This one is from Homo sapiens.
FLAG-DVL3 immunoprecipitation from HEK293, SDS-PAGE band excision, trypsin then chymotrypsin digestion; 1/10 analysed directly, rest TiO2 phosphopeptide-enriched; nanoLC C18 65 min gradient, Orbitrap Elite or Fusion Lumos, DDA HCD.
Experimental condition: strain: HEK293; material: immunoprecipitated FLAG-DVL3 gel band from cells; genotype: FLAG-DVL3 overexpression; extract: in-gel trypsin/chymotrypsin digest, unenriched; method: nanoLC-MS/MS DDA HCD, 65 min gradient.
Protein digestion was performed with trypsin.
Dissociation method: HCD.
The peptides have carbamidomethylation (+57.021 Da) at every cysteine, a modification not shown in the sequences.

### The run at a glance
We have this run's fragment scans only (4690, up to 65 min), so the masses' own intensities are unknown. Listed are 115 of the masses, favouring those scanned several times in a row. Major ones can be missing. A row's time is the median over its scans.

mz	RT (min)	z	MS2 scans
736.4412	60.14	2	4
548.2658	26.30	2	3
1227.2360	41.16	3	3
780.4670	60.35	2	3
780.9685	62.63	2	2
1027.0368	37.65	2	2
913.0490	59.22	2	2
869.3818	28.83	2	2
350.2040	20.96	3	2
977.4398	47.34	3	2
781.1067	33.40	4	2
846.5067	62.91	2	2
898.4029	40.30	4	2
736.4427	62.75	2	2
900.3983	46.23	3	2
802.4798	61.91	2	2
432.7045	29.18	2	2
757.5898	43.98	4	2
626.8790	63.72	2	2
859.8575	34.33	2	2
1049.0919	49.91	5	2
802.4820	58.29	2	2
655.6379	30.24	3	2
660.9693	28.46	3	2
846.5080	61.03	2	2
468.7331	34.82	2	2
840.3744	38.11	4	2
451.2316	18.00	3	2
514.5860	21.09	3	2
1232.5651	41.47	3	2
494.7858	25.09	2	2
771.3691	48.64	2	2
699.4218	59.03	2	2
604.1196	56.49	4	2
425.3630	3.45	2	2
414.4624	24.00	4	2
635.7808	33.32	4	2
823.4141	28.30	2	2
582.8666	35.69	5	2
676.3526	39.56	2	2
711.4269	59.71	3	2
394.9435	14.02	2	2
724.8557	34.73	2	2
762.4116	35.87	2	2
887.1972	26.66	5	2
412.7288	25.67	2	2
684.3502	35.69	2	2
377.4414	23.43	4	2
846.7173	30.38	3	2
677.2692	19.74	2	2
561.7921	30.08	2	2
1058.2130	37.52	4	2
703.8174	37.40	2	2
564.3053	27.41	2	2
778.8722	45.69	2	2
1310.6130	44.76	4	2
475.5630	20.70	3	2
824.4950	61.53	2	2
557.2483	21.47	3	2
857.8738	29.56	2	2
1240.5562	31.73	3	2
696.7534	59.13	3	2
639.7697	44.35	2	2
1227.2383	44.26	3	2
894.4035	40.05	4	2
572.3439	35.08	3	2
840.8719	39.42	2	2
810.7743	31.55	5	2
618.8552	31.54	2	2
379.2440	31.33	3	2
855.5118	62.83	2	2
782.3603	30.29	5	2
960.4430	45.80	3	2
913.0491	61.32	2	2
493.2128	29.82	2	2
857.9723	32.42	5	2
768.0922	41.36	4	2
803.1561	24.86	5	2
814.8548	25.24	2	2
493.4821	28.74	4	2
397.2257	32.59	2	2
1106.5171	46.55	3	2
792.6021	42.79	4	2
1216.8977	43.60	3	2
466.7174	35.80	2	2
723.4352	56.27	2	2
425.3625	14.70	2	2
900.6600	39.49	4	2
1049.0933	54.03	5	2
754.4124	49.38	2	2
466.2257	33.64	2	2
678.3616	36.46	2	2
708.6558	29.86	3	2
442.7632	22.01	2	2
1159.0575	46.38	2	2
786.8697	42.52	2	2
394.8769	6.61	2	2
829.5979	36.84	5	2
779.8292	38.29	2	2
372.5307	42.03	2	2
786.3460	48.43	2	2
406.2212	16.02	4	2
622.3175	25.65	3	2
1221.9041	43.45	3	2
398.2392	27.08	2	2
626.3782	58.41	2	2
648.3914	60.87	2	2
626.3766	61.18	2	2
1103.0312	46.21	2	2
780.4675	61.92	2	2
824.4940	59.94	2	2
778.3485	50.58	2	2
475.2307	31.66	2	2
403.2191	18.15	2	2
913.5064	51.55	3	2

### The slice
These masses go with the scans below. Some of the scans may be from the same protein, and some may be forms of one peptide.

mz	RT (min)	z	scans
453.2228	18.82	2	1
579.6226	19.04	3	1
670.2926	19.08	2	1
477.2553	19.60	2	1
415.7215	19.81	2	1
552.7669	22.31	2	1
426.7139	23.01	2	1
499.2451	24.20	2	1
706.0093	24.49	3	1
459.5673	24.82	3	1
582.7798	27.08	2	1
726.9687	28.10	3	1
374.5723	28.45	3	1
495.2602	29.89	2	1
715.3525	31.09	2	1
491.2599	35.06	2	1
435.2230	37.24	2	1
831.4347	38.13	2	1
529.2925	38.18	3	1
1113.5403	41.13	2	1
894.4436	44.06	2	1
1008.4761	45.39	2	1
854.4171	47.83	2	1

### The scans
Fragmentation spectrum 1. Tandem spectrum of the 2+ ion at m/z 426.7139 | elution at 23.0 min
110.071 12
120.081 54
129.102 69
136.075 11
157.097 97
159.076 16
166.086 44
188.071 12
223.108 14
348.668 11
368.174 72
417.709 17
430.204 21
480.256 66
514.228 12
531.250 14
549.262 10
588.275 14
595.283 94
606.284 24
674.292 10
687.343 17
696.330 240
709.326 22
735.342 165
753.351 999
Top candidate: VGTDRTGF
Estimated confidence: 99%
Other contenders: none in contention
Source protein: DNA replication licensing factor MCM5 (MCM5, P33992)
Assigned peaks:
120.081 immonium F
129.102 a2
157.097 b2
159.076 int(GT)
166.086 y1
223.108 y2
348.668 y6^2
368.174 y7-18^2
417.709 precursor-18^2
430.204 int(GTDR)
480.256 y4
595.283 y5
687.343 b7
696.330 y6
735.342 y7-18
753.351 y7

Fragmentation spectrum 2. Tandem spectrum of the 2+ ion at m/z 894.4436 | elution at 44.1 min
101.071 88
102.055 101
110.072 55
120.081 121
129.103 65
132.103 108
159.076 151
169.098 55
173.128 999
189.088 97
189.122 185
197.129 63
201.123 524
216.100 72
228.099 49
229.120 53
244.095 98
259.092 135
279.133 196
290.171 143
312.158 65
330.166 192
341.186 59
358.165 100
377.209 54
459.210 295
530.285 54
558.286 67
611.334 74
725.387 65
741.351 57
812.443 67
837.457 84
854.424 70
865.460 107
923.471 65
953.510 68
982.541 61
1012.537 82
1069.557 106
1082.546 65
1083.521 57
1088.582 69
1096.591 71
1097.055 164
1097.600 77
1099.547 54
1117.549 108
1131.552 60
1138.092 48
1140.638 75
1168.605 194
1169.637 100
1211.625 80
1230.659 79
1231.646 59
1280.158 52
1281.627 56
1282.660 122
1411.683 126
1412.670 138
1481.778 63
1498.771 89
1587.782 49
Top candidate: TVEEVLGHFGVNESTGL
Estimated confidence: 99%
Other contenders: none in contention
Source protein: Sarcoplasmic/endoplasmic reticulum calcium ATPase 2 (ATP2A2, P16615)
Assigned peaks:
102.055 immonium E
110.072 immonium H
120.081 immonium F
132.103 y1
159.076 int(TG)
173.128 a2
189.088 int(ST)
189.122 y2
201.123 b2
216.100 int(NE-28)
229.120 int(VE)
244.095 int(NE)
259.092 int(EE)
290.171 y3
312.158 b3-18
330.166 b3
358.165 int(VEE)
377.209 y4
459.210 b4
530.285 a5
558.286 b5
741.351 b14-17^2
1117.549 y11
1168.605 b11
1282.660 b12
1411.683 b13
1587.782 y15

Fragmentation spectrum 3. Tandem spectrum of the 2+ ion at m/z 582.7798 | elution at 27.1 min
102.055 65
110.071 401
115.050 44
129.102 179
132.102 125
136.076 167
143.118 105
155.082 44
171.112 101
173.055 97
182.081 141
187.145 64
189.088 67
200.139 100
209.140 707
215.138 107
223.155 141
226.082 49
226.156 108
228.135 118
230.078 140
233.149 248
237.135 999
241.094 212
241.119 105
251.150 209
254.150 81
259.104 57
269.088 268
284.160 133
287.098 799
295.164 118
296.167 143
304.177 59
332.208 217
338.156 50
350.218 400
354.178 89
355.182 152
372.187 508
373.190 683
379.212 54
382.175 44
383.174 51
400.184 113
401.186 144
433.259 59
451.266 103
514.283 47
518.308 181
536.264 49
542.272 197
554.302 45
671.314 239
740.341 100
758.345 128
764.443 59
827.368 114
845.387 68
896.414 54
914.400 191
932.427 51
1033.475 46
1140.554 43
Top candidate: HLAGYESSSTL
Estimated confidence: 99%
Other contenders: none in contention
Source protein: Segment polarity protein dishevelled homolog DVL-2 (DVL2, O14641)
Assigned peaks:
102.055 immonium E
110.071 immonium H
132.102 y1
136.076 immonium Y
215.138 y2-18
223.155 a2
233.149 y2
251.150 b2
304.177 b3-18
379.212 b4
542.272 b5
671.314 b6
740.341 b7-18
758.345 b7
827.368 b8-18
845.387 b8
914.400 y9

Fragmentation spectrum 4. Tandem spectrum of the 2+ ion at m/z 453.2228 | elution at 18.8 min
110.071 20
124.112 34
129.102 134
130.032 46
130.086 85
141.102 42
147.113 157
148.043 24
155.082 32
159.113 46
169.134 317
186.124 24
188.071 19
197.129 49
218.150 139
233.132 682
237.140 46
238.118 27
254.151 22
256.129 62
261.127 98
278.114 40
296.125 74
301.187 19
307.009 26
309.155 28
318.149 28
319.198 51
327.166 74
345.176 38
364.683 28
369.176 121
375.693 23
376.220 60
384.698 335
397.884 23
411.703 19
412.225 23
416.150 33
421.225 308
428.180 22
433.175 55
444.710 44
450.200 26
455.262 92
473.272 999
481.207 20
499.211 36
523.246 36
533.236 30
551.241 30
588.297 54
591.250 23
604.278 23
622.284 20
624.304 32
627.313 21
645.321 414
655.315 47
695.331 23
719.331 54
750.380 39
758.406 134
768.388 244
Top candidate: M(+15.99)LGDPGTAK
Estimated confidence: 99%
Other contenders: none in contention
Source protein: DNA replication licensing factor MCM5 (MCM5, P33992)
Assigned peaks:
129.102 y1-18
130.086 y1-17
147.113 y1
155.082 int(PG)
197.129 b2-64
218.150 y2
233.132 a2
237.140 y5^2
238.118 int(PGT-18)
254.151 b3-64
256.129 int(PGT)
261.127 b2
301.187 y3-18
318.149 b3
319.198 y3
327.166 int(PGTA)
369.176 b4-64
376.220 y4
421.225 precursor-64^2
433.175 b4
444.710 precursor-17^2
455.262 y5-18
473.272 y5
588.297 y6
624.304 b7-64
627.313 y7-18
645.321 y7
758.406 y8

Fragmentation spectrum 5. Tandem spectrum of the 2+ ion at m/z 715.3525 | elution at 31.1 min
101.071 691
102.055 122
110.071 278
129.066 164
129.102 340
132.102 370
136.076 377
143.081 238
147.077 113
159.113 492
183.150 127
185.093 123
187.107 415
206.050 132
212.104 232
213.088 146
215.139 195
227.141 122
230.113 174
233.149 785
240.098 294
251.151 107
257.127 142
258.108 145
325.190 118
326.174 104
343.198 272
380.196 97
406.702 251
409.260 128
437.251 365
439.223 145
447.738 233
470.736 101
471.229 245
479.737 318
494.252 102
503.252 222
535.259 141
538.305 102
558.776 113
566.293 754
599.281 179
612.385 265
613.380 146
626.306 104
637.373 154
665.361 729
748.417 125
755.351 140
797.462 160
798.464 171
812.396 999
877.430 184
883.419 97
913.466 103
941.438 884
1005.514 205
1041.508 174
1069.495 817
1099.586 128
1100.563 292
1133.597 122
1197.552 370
Top candidate: SVLHEVM(+15.99)EQQTL
Estimated confidence: 99%
Other contenders: none in contention
Source protein: DNA replication licensing factor MCM4 (MCM4, P33991)
Assigned peaks:
101.071 immonium Q
102.055 immonium E
110.071 immonium H
132.102 y1
159.113 a2
187.107 b2
212.104 int(QT-18)
215.139 y2-18
230.113 int(QT)
233.149 y2
240.098 int(EQ-18)
251.151 int(LH)
257.127 int(QQ)
258.108 int(EQ)
343.198 y3-18
406.702 b7^2
437.251 b4
566.293 b5
599.281 b10^2
665.361 b6
812.396 b7
941.438 b8
1041.508 a9
1069.495 b9
1197.552 b10

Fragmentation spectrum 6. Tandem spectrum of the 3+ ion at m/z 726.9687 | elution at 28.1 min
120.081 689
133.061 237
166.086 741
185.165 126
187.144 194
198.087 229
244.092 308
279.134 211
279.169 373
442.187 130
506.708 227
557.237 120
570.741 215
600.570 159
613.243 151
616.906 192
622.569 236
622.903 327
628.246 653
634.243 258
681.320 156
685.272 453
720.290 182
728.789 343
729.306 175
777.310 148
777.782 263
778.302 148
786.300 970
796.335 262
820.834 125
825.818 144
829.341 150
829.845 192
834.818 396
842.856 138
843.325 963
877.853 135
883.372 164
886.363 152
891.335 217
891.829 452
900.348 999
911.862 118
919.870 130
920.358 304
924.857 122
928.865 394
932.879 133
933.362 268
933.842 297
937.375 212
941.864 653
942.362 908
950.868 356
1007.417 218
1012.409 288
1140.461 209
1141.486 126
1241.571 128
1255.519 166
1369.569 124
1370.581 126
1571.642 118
Top candidate: DQGSRHDSEQDNSDNNTIF
Estimated confidence: 99%
Other contenders: none in contention
Source protein: RNA-binding protein FUS (FUS, P35637)
Assigned peaks:
120.081 immonium F
166.086 y1
244.092 b2
279.169 y2
442.187 b8^2
506.708 b9^2
570.741 b10^2
628.246 b11^2
681.320 b6
685.272 b12^2
728.789 b13^2
777.310 b14-18^2
777.782 b14-17^2
786.300 b14^2
796.335 b7
834.818 b15-17^2
843.325 b15^2
883.372 b8
891.335 b16-18^2
891.829 b16-17^2
900.348 b16^2
941.864 b17-18^2
942.362 b17-17^2
950.868 b17^2
1007.417 b18^2
1012.409 b9
1140.461 b10

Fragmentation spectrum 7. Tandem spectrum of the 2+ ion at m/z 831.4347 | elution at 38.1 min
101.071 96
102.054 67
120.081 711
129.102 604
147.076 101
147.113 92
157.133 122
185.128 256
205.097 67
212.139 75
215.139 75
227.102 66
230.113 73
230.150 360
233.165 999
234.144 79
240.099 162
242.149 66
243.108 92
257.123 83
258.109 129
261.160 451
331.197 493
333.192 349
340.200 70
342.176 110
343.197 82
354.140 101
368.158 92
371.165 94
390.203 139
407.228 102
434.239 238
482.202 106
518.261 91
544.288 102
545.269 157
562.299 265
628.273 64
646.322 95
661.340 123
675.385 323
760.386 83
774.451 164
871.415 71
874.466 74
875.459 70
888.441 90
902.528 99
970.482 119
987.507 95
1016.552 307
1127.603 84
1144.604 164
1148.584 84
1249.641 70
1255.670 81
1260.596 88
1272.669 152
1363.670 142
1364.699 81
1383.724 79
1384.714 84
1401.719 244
Top candidate: FLEQQNQVLQTKW
Estimated confidence: 99%
Other contenders: none in contention
Source protein: Keratin, type II cytoskeletal 1 (KRT1, P04264) (or a close relative), a common contaminant
Assigned peaks:
101.071 immonium Q
102.054 immonium E
120.081 immonium F
205.097 y1
212.139 int(TK-18)
230.113 int(QT)
230.150 int(TK)
233.165 a2
240.099 int(EQ-18)
242.149 int(LQ)
243.108 int(QN)
257.123 int(QQ)
258.109 int(EQ)
261.160 b2
333.192 y2
342.176 int(NQV)
343.197 int(LQT)
371.165 int(QQN)
390.203 b3
434.239 y3
518.261 b4
544.288 y4-18
545.269 y4-17
562.299 y4
646.322 b5
675.385 y5
774.451 y6
1016.552 y8
1144.604 y9
1272.669 y10
1401.719 y11

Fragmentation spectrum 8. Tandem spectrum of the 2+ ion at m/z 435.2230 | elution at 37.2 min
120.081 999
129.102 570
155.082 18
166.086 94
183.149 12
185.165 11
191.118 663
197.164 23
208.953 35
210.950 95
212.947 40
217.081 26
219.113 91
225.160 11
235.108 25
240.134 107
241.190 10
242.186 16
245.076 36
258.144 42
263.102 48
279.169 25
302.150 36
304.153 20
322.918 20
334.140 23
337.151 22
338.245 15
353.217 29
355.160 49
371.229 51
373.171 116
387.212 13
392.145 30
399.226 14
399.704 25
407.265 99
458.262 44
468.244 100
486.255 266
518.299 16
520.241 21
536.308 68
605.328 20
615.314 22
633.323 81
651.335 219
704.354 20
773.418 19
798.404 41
Top candidate: AFDEKLF
Estimated confidence: 99%
Other contenders: none in contention
Source protein: Albumin (ALB, P02769, Bos taurus), a common contaminant
Assigned peaks:
120.081 immonium F
166.086 y1
191.118 a2
217.081 int(DE-28)
219.113 b2
235.108 int(FD-28)
240.134 int(EK-18)
242.186 int(KL)
245.076 int(DE)
258.144 int(EK)
263.102 int(FD)
279.169 y2
334.140 b3
353.217 int(EKL-18)
355.160 int(DEK-18)
371.229 int(EKL)
373.171 int(DEK)
392.145 int(FDE)
399.704 y6^2
407.265 y3
486.255 int(DEKL)
518.299 y4-18
520.241 int(FDEK)
536.308 y4
633.323 y5-18
651.335 y5
704.354 b6
798.404 y6

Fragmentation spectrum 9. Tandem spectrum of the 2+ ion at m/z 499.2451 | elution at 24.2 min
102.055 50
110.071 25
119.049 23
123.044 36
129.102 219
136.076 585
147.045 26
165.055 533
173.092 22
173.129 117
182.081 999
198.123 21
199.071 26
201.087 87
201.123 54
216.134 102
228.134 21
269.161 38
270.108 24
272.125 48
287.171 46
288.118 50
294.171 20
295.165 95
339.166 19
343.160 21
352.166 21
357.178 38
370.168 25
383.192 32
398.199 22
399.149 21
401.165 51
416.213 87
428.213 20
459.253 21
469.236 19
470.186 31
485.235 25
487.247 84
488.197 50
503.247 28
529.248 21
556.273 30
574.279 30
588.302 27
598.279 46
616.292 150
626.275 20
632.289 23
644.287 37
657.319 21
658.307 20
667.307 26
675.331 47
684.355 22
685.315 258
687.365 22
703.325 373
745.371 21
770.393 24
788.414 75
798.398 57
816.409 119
Top candidate: SKAEAESLY
Estimated confidence: 99%
Other contenders: none in contention
Source protein: Keratin, type II cytoskeletal 1 (KRT1, P04264) (or a close relative), a common contaminant
Assigned peaks:
102.055 immonium E
136.076 immonium Y
173.092 int(AE-28)
173.129 int(SL-28)
182.081 y1
198.123 b2-18
201.087 int(AE)
201.123 int(SL)
216.134 b2
269.161 b3-18
270.108 int(AES-18)
272.125 int(AEA)
287.171 b3
288.118 int(AES)
295.165 y2
343.160 b7-18^2
352.166 b7^2
398.199 b4-18
401.165 int(AEAE)
416.213 b4
459.253 a5
469.236 b5-18
487.247 b5
588.302 a6
598.279 b6-18
616.292 b6
675.331 a7
685.315 b7-18
703.325 b7
788.414 a8
798.398 b8-18
816.409 b8

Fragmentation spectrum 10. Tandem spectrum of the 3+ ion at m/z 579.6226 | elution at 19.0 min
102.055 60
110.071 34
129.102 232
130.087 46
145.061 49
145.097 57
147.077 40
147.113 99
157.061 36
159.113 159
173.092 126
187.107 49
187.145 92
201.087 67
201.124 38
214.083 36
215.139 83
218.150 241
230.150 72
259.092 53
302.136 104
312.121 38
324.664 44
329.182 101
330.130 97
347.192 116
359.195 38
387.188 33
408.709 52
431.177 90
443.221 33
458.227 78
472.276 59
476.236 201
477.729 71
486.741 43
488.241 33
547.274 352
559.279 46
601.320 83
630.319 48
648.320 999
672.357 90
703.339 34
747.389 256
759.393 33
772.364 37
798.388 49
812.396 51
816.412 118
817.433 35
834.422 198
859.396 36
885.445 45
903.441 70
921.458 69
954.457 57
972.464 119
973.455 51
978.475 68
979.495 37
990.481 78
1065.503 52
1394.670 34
Top candidate: ITKEEASGSSVTAEEAK
Estimated confidence: 99%
Other contenders: none in contention
Source protein: X-ray repair cross-complementing protein 5 (XRCC5, P13010)
Assigned peaks:
102.055 immonium E
129.102 y1-18
130.087 y1-17
145.061 int(SG)
145.097 int(TA-28)
147.113 y1
159.113 int(SV-28)
173.092 int(TA)
187.107 int(SV)
187.145 a2
201.087 int(EA)
201.124 y2-17
215.139 b2
218.150 y2
230.150 int(TK)
259.092 int(EE)
302.136 int(TAE)
312.121 int(EEA-18)
324.664 y6^2
329.182 y3-18
330.130 int(EEA)
347.192 y3
359.195 int(TKE)
387.188 int(KEE)
408.709 b8^2
431.177 int(TAEE)
443.221 b9-18^2
458.227 y4-18
472.276 b4
476.236 y4
486.741 b10-18^2
547.274 y5
601.320 b5
648.320 y6
672.357 b6
747.389 y7
759.393 b7
812.396 y16^2
816.412 b8
834.422 y8
903.441 b9
921.458 y9
972.464 b10-18
973.455 b10-17
978.475 y10
990.481 b10
1065.503 y11

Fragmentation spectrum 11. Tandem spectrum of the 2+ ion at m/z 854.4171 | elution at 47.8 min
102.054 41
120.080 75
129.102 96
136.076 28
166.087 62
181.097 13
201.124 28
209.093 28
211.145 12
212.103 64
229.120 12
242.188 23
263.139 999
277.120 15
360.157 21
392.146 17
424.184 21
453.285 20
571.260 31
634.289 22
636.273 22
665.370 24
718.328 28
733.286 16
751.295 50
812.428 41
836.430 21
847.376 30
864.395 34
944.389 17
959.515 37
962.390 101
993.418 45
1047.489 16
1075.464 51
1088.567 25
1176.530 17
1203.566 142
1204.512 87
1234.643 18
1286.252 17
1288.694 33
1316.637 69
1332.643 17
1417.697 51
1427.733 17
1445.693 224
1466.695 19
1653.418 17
Top candidate: KIPNPDFFEDLEPF
Estimated confidence: 99%
Other contenders: none in contention
Source protein: Calnexin (CANX, P27824)
Assigned peaks:
102.054 immonium E
120.080 immonium F
166.087 y1
201.124 int(DL-28)
211.145 int(IP)
212.103 int(PN)
229.120 int(DL)
242.188 b2
263.139 y2
277.120 int(FE)
360.157 int(PDF)
392.146 int(FED)
424.184 int(FFE)
453.285 b4
665.370 b6
751.295 int(PDFFED)
812.428 b7
959.515 b8
1203.566 b10
1316.637 b11
1417.697 a12
1445.693 b12

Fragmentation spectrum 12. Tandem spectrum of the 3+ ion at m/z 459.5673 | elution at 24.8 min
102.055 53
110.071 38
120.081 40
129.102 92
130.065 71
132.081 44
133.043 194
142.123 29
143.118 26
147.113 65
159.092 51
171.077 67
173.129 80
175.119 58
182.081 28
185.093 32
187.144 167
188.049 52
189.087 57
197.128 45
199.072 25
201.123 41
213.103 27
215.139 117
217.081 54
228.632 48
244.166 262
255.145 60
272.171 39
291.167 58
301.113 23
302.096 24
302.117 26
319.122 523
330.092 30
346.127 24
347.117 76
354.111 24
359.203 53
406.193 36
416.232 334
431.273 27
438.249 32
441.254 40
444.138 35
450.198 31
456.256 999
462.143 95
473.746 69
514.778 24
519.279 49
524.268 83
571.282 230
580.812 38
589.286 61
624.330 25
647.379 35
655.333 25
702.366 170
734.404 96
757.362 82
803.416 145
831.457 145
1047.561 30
Top candidate: ESLTDPSKLDSGK
Estimated confidence: 99%
Other contenders: none in contention
Source protein: Heat shock protein HSP 90-beta (HSP90AB1, P08238) (or a close relative)
Assigned peaks:
102.055 a1
129.102 y1-18
147.113 y1
189.087 a2
199.072 b2-18
217.081 b2
291.167 y3
406.193 y4
416.232 y8^2
473.746 y9^2
519.279 y5
524.268 y10^2
580.812 y11^2
624.330 y12^2
647.379 y6
734.404 y7
831.457 y8

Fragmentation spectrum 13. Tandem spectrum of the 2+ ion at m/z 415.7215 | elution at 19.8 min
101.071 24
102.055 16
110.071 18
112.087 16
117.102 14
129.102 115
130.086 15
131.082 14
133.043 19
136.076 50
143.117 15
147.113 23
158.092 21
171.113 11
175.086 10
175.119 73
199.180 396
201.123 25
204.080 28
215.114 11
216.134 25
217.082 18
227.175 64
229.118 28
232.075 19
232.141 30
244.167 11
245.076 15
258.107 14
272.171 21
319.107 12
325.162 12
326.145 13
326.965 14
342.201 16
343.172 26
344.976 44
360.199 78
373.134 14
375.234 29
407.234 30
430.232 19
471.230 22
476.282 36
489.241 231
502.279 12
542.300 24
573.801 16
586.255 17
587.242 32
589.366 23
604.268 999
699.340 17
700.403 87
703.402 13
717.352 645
Top candidate: ILDEQGR
Estimated confidence: 99%
Other contenders: none in contention
Source protein: U4/U6 small nuclear ribonucleoprotein Prp3 (PRPF3, O43395)
Assigned peaks:
101.071 immonium Q
102.055 immonium E
112.087 immonium R-17
158.092 y1-17
175.119 y1
199.180 a2
201.123 int(LD-28)
215.114 y2-17
217.082 int(DE-28)
227.175 b2
229.118 int(LD)
232.141 y2
245.076 int(DE)
258.107 int(EQ)
342.201 b3
343.172 y3-17
360.199 y3
373.134 int(DEQ)
471.230 y4-18
489.241 y4
586.255 y5-18
587.242 y5-17
604.268 y5
699.340 y6-18
717.352 y6

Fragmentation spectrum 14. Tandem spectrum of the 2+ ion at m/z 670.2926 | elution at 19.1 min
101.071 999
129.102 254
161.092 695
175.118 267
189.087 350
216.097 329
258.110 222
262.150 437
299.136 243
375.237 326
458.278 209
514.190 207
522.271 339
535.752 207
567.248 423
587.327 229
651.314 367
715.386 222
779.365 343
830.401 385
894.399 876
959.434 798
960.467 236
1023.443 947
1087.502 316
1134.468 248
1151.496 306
Top candidate: TSQEDQEM(+15.99)LSR
Estimated confidence: 99%
Other contenders: none in contention
Source protein: DNA replication licensing factor MCM5 (MCM5, P33992)
Assigned peaks:
101.071 immonium Q
161.092 a2
175.118 y1
189.087 b2
216.097 int(SQ)
258.110 int(QE)
262.150 y2
299.136 b3-18
375.237 y3
522.271 y4
567.248 y9-18^2
651.314 y5
779.365 y6
830.401 y7-64
894.399 y7
1023.443 y8
1087.502 y9-64
1134.468 y9-17
1151.496 y9

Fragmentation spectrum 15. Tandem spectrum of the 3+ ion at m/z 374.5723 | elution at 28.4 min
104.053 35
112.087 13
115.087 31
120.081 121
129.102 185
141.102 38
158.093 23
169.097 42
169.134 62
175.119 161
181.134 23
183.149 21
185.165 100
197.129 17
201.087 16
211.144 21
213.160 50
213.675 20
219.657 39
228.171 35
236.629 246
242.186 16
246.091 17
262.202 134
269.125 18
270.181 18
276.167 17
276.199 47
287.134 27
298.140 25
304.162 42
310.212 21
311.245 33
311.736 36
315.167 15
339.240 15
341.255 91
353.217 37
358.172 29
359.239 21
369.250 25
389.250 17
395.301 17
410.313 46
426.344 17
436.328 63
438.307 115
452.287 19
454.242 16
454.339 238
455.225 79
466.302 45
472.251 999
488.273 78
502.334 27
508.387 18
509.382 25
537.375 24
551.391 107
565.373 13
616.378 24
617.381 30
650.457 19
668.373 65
Top candidate: LVKIPVPAER
Estimated confidence: 99%
Other contenders: none in contention
Source protein: Segment polarity protein dishevelled homolog DVL-2 (DVL2, O14641)
Assigned peaks:
112.087 immonium R-17
141.102 int(PA-28)
158.093 y1-17
169.097 int(PA)
169.134 int(PV-28)
175.119 y1
183.149 int(IP-28)
185.165 a2
197.129 int(PV)
201.087 int(AE)
211.144 int(IP)
213.160 b2
228.171 int(VK)
236.629 y4^2
242.186 int(KI)
276.199 b5^2
287.134 y2-17
298.140 int(PAE)
304.162 y2
310.212 int(IPV)
339.240 int(KIP)
341.255 b3
358.172 y3-17
426.344 a4
436.328 b4-18
438.307 int(VKIP)
454.242 y4-18
454.339 b4
455.225 y4-17
472.251 y4
551.391 b5
650.457 b6
668.373 y6

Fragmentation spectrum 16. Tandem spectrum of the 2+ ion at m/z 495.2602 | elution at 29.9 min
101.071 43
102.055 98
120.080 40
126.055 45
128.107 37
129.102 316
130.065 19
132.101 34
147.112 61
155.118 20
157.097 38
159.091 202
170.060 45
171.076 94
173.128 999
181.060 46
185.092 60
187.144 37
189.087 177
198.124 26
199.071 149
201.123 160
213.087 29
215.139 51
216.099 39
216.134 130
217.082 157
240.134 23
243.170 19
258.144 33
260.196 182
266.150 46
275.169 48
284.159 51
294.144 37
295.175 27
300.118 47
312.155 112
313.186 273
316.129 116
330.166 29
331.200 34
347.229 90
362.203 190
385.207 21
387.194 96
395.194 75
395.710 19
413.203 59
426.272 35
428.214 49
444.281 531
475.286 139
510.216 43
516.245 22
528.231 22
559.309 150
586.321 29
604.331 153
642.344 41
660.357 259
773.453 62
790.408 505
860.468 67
Against scan 12, the neutral mass is about 387.17 Da lighter. Recurring here: scan 12's b2. Shifted by that mass: scan 12's y5 to 132.101 (y1 here), y7 to 347.229 (y3 here), y8 to 444.281 (y4 here).
Top candidate: ESLTDPSKL
Estimated confidence: 99%
Other contenders: none in contention
Source protein: Heat shock protein HSP 90-beta (HSP90AB1, P08238) (or a close relative)
Assigned peaks:
102.055 a1
132.101 y1
189.087 a2
199.071 b2-18
217.082 b2
243.170 y2-17
260.196 y2
295.175 int(PSK-18)
300.118 int(DPS)
312.155 b3-18
313.186 int(PSK)
330.166 b3
347.229 y3
413.203 b4-18
426.272 y4-18
428.214 int(DPSK)
444.281 y4
528.231 b5-18
559.309 y5
642.344 y6-18
660.357 y6
860.468 y8

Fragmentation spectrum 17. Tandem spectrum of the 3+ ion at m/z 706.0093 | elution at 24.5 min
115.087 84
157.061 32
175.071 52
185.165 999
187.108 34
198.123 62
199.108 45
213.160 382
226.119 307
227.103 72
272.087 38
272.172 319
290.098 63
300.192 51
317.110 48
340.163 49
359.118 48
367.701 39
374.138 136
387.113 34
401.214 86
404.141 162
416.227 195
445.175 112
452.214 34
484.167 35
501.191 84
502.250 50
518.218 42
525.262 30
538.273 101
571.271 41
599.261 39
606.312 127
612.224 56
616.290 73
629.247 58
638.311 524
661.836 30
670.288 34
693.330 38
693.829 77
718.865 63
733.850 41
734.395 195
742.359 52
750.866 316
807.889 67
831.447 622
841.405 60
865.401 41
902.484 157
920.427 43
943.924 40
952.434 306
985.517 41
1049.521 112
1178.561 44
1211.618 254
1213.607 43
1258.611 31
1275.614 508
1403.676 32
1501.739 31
Top candidate: LVSSDNPQPEM(+15.99)APPVHEPR
Estimated confidence: 99%
Other contenders: none in contention
Source protein: Segment polarity protein dishevelled homolog DVL-2 (DVL2, O14641)
Assigned peaks:
157.061 int(SS-18)
175.071 int(SS)
185.165 a2
187.108 int(VS)
198.123 int(PQ-28)
199.108 int(PE-28)
213.160 b2
226.119 int(PQ)
227.103 int(PE)
272.087 int(SSD-18)
272.172 y2
290.098 int(SSD)
300.192 b3
317.110 int(SDN)
340.163 int(NPQ)
367.701 y6^2
374.138 int(PEM(+15.99))
401.214 y3
404.141 int(SSDN)
416.227 y7^2
445.175 int(PEM(+15.99)A)
452.214 int(PQPE)
502.250 b5
525.262 y9^2
538.273 y4
606.312 y11-64^2
616.290 b6
638.311 y11^2
670.288 int(PQPEM(+15.99)A)
693.330 y12-18^2
693.829 y12-17^2
718.865 y13-64^2
734.395 y6
742.359 y13-17^2
750.866 y13^2
807.889 y14^2
831.447 y7
841.405 b8
865.401 y15^2
902.484 y8
943.924 y17-17^2
952.434 y17^2
985.517 y9-64
1049.521 y9
1178.561 y10
1211.618 y11-64
1275.614 y11
1403.676 y12

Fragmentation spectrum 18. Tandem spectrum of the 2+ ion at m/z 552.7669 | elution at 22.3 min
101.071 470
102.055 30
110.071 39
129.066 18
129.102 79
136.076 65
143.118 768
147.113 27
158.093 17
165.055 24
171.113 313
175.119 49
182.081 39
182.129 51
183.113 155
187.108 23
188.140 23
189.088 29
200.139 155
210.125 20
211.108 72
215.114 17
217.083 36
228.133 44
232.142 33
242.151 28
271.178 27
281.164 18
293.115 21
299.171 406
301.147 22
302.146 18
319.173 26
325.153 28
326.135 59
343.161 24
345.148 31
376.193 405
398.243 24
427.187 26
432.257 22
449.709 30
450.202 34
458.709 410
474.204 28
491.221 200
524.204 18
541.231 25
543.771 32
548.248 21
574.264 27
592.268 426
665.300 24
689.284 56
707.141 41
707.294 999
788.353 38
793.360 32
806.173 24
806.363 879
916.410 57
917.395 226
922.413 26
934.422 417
Top candidate: GIQVDTDGSGR
Estimated confidence: 99%
Other contenders: none in contention
Source protein: DNA replication licensing factor MCM5 (MCM5, P33992)
Assigned peaks:
101.071 immonium Q
143.118 a2
158.093 y1-17
171.113 b2
175.119 y1
189.088 int(DT-28)
200.139 int(QV-28)
215.114 y2-17
217.083 int(DT)
228.133 int(QV)
232.142 y2
242.151 int(IQ)
271.178 a3
281.164 b3-18
299.171 b3
302.146 y3-17
319.173 y3
343.161 int(QVD)
345.148 y7-18^2
376.193 y4
398.243 b4
458.709 y9-18^2
491.221 y5
592.268 y6
689.284 y7-18
707.294 y7
788.353 y8-18
806.363 y8
916.410 y9-18
917.395 y9-17
934.422 y9

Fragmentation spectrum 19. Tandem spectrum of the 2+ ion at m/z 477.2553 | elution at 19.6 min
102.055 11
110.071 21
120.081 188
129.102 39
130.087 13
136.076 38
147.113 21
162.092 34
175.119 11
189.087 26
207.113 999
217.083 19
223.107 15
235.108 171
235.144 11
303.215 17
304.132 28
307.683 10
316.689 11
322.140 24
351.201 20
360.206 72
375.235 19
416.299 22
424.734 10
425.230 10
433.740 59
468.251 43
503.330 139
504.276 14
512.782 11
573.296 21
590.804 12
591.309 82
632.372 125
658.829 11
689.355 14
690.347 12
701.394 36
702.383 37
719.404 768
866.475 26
Top candidate: SFSESLRK
Estimated confidence: 99%
Other contenders: none in contention
Source protein: X-ray repair cross-complementing protein 5 (XRCC5, P13010)
Assigned peaks:
102.055 immonium E
120.081 immonium F
129.102 y1-18
130.087 y1-17
147.113 y1
189.087 int(SE-28)
207.113 a2
217.083 int(SE)
235.108 b2
303.215 y2
304.132 b3-18
307.683 y5-18^2
316.689 y5^2
322.140 b3
351.201 y6-18^2
360.206 y6^2
416.299 y3
424.734 y7-18^2
425.230 y7-17^2
433.740 y7^2
468.251 precursor-18^2
503.330 y4
632.372 y5
701.394 y6-18
702.383 y6-17
719.404 y6
866.475 y7

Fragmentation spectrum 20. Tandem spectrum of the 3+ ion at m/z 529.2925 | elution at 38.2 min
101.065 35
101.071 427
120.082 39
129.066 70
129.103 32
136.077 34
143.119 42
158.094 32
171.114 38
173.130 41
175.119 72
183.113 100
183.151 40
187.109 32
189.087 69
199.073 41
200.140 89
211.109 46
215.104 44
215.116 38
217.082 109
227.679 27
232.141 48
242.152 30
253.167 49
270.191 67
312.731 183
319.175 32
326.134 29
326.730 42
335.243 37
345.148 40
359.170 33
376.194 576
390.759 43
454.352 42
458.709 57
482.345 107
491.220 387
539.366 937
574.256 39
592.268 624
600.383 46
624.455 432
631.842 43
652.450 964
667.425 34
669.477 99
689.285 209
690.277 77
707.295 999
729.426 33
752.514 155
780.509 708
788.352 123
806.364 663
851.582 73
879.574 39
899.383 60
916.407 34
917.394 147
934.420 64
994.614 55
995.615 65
Relative to scan 18, this peptide measures about 481.34 Da heavier. The peaks in common include that scan's y2, y3, y4, y5, y6, y7, y8 and y9. Shifted by that mass: that scan's b2 to 652.450 (b6 here), b3 to 780.509 (b7 here), b4 to 879.574 (b8 here).
Top candidate: IRVLGIQVDTDGSGR
Estimated confidence: 99%
Other contenders: none in contention
Source protein: DNA replication licensing factor MCM5 (MCM5, P33992)
Assigned peaks:
101.071 immonium Q
143.119 int(LG-28)
158.094 y1-17
171.114 int(LG)
175.119 y1
187.109 int(VD-28)
189.087 int(DT-28)
199.073 int(DT-18)
215.104 int(VD)
215.116 y2-17
217.082 int(DT)
232.141 y2
242.152 int(IQ)
253.167 b2-17
270.191 b2
319.175 y3
326.730 b6^2
345.148 y7-18^2
359.170 y4-17
376.194 y4
390.759 b7^2
454.352 a4
458.709 y9-18^2
482.345 b4
491.220 y5
539.366 b5
574.256 y6-18
592.268 y6
624.455 a6
652.450 b6
689.285 y7-18
707.295 y7
752.514 a7
780.509 b7
788.352 y8-18
806.364 y8
851.582 a8
879.574 b8
916.407 y9-18
917.394 y9-17
934.420 y9

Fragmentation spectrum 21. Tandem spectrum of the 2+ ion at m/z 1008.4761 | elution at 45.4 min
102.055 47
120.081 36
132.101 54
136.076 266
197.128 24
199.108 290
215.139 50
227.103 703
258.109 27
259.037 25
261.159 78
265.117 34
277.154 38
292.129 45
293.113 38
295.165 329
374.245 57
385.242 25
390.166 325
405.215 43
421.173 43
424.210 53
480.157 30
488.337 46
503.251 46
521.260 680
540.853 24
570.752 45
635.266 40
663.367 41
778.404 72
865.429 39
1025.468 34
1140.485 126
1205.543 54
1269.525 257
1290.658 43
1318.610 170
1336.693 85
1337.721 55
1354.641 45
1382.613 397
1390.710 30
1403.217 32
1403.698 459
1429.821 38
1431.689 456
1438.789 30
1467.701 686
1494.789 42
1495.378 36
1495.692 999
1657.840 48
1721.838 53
Top candidate: RVFIM(+15.99)DSCDELIPEYL
Estimated confidence: 99%
Other contenders: none in contention
Source protein: Heat shock protein HSP 90-beta (HSP90AB1, P08238) (or a close relative)
Assigned peaks:
102.055 immonium E
120.081 immonium F
132.101 y1
136.076 immonium Y
199.108 int(PE-28)
227.103 int(PE)
261.159 int(FI)
265.117 int(EY-28)
277.154 y2-18
293.113 int(EY)
295.165 y2
385.242 b3-18
390.166 int(PEY)
424.210 y3
503.251 y4-18
521.260 y4
570.752 b9^2
635.266 b10^2
663.367 b5
778.404 b6
865.429 b7
1025.468 b8
1140.485 b9
1269.525 b10
1318.610 b11-64
1382.613 b11
1467.701 a12
1495.692 b12

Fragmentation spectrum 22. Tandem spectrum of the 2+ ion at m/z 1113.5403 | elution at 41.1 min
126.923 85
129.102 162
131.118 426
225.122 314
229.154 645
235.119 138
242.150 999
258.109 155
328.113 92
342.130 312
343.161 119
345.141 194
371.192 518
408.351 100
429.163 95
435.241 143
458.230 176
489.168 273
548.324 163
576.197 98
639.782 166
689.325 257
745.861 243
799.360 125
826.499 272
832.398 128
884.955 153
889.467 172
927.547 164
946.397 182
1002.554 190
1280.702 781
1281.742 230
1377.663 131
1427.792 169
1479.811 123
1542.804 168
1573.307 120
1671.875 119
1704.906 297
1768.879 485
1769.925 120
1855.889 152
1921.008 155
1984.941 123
Top candidate: LQESPEDM(+15.99)PAGQTPHTVILF
Estimated confidence: 90%
Other contenders: none in contention
Source protein: DNA replication licensing factor MCM4 (MCM4, P33991)
Assigned peaks:
225.122 b2-17
242.150 b2
258.109 int(QE)
342.130 int(PED)
371.192 b3
429.163 int(SPED)
435.241 int(PHTV)
458.230 b4
489.168 int(PEDM(+15.99))
548.324 int(PHTVI)
799.360 b7
826.499 y7
884.955 y16^2
927.547 y8
946.397 b8
1280.702 y12
1542.804 y14
1768.879 y16
1855.889 y17
1984.941 y18

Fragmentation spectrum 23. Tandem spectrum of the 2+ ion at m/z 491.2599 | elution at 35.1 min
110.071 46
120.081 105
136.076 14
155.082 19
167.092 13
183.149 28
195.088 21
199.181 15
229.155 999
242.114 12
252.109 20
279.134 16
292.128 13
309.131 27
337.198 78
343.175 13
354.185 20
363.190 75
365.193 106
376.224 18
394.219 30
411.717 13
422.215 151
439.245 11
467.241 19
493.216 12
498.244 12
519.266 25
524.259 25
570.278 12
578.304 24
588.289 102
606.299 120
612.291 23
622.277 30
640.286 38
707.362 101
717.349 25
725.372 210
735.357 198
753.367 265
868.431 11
Top candidate: LGGHGPSFPL
Estimated confidence: 99%
Other contenders: none in contention
Source protein: X-ray repair cross-complementing protein 5 (XRCC5, P13010)
Assigned peaks:
110.071 immonium H
120.081 immonium F
155.082 int(GP)
167.092 int(GH-28)
195.088 int(GH)
229.155 y2
242.114 int(GPS)
252.109 int(GGH)
309.131 int(GGHG)
337.198 a4
365.193 b4
376.224 y3
394.219 a5
422.215 b5
519.266 b6
578.304 a7
588.289 b7-18
606.299 b7
725.372 a8
735.357 b8-18
753.367 b8
868.431 y9

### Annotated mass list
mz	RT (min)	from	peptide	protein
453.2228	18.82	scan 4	M(+15.99)LGDPGTAK	MCM5
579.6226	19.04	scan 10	ITKEEASGSSVTAEEAK	XRCC5
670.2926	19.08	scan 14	TSQEDQEM(+15.99)LSR	MCM5
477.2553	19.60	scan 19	SFSESLRK	XRCC5
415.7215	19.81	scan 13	ILDEQGR	PRPF3
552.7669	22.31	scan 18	GIQVDTDGSGR	MCM5
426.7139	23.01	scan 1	VGTDRTGF	MCM5
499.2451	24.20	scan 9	SKAEAESLY	KRT1 (or a close relative), a contaminant
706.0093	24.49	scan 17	LVSSDNPQPEM(+15.99)APPVHEPR	DVL2
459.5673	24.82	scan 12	ESLTDPSKLDSGK	HSP90AB1 (or a close relative)
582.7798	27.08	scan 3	HLAGYESSSTL	DVL2
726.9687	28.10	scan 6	DQGSRHDSEQDNSDNNTIF	FUS
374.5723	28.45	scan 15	LVKIPVPAER	DVL2
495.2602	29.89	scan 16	ESLTDPSKL	HSP90AB1 (or a close relative)
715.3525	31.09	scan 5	SVLHEVM(+15.99)EQQTL	MCM4
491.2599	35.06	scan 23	LGGHGPSFPL	XRCC5
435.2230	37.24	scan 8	AFDEKLF	ALB of Bos taurus, a contaminant
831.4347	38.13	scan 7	FLEQQNQVLQTKW	KRT1 (or a close relative), a contaminant
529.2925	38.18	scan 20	IRVLGIQVDTDGSGR	MCM5
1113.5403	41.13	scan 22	LQESPEDM(+15.99)PAGQTPHTVILF	MCM4
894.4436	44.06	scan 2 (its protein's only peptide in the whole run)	TVEEVLGHFGVNESTGL	ATP2A2 (rests on one peptide)
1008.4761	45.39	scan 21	RVFIM(+15.99)DSCDELIPEYL	HSP90AB1 (or a close relative)
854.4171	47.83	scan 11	KIPNPDFFEDLEPF	CANX

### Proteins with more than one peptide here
- Scans 1, 4, 14, 18 and 20: 5 peptides of DNA replication licensing factor MCM5 (MCM5, P33992). These scans cover residues 44-51, 294-308, 379-387 and 664-674 of its 734 residues.
- Scans 3, 15 and 17: 3 peptides of Segment polarity protein dishevelled homolog DVL-2 (DVL2, O14641). These scans cover residues 28-37, 89-107 and 188-198 of its 736 residues.
- Scans 5 and 22: 2 peptides of DNA replication licensing factor MCM4 (MCM4, P33991). These scans cover residues 354-373 and 585-596 of its 863 residues.
- Scans 7 and 9: 2 peptides of Keratin, type II cytoskeletal 1 (KRT1, P04264), a common contaminant. These scans cover residues 200-212 and 365-373 of its 644 residues. 1 of the peptides could also come from a close relative.
- Scans 10, 19 and 23: 3 peptides of X-ray repair cross-complementing protein 5 (XRCC5, P13010). These scans cover residues 185-194, 226-233 and 686-702 of its 732 residues.
- Scans 12, 16 and 21: 3 peptides of Heat shock protein HSP 90-beta (HSP90AB1, P08238). These scans cover residues 57-69 and 359-374 of its 724 residues. Each could also come from a close relative.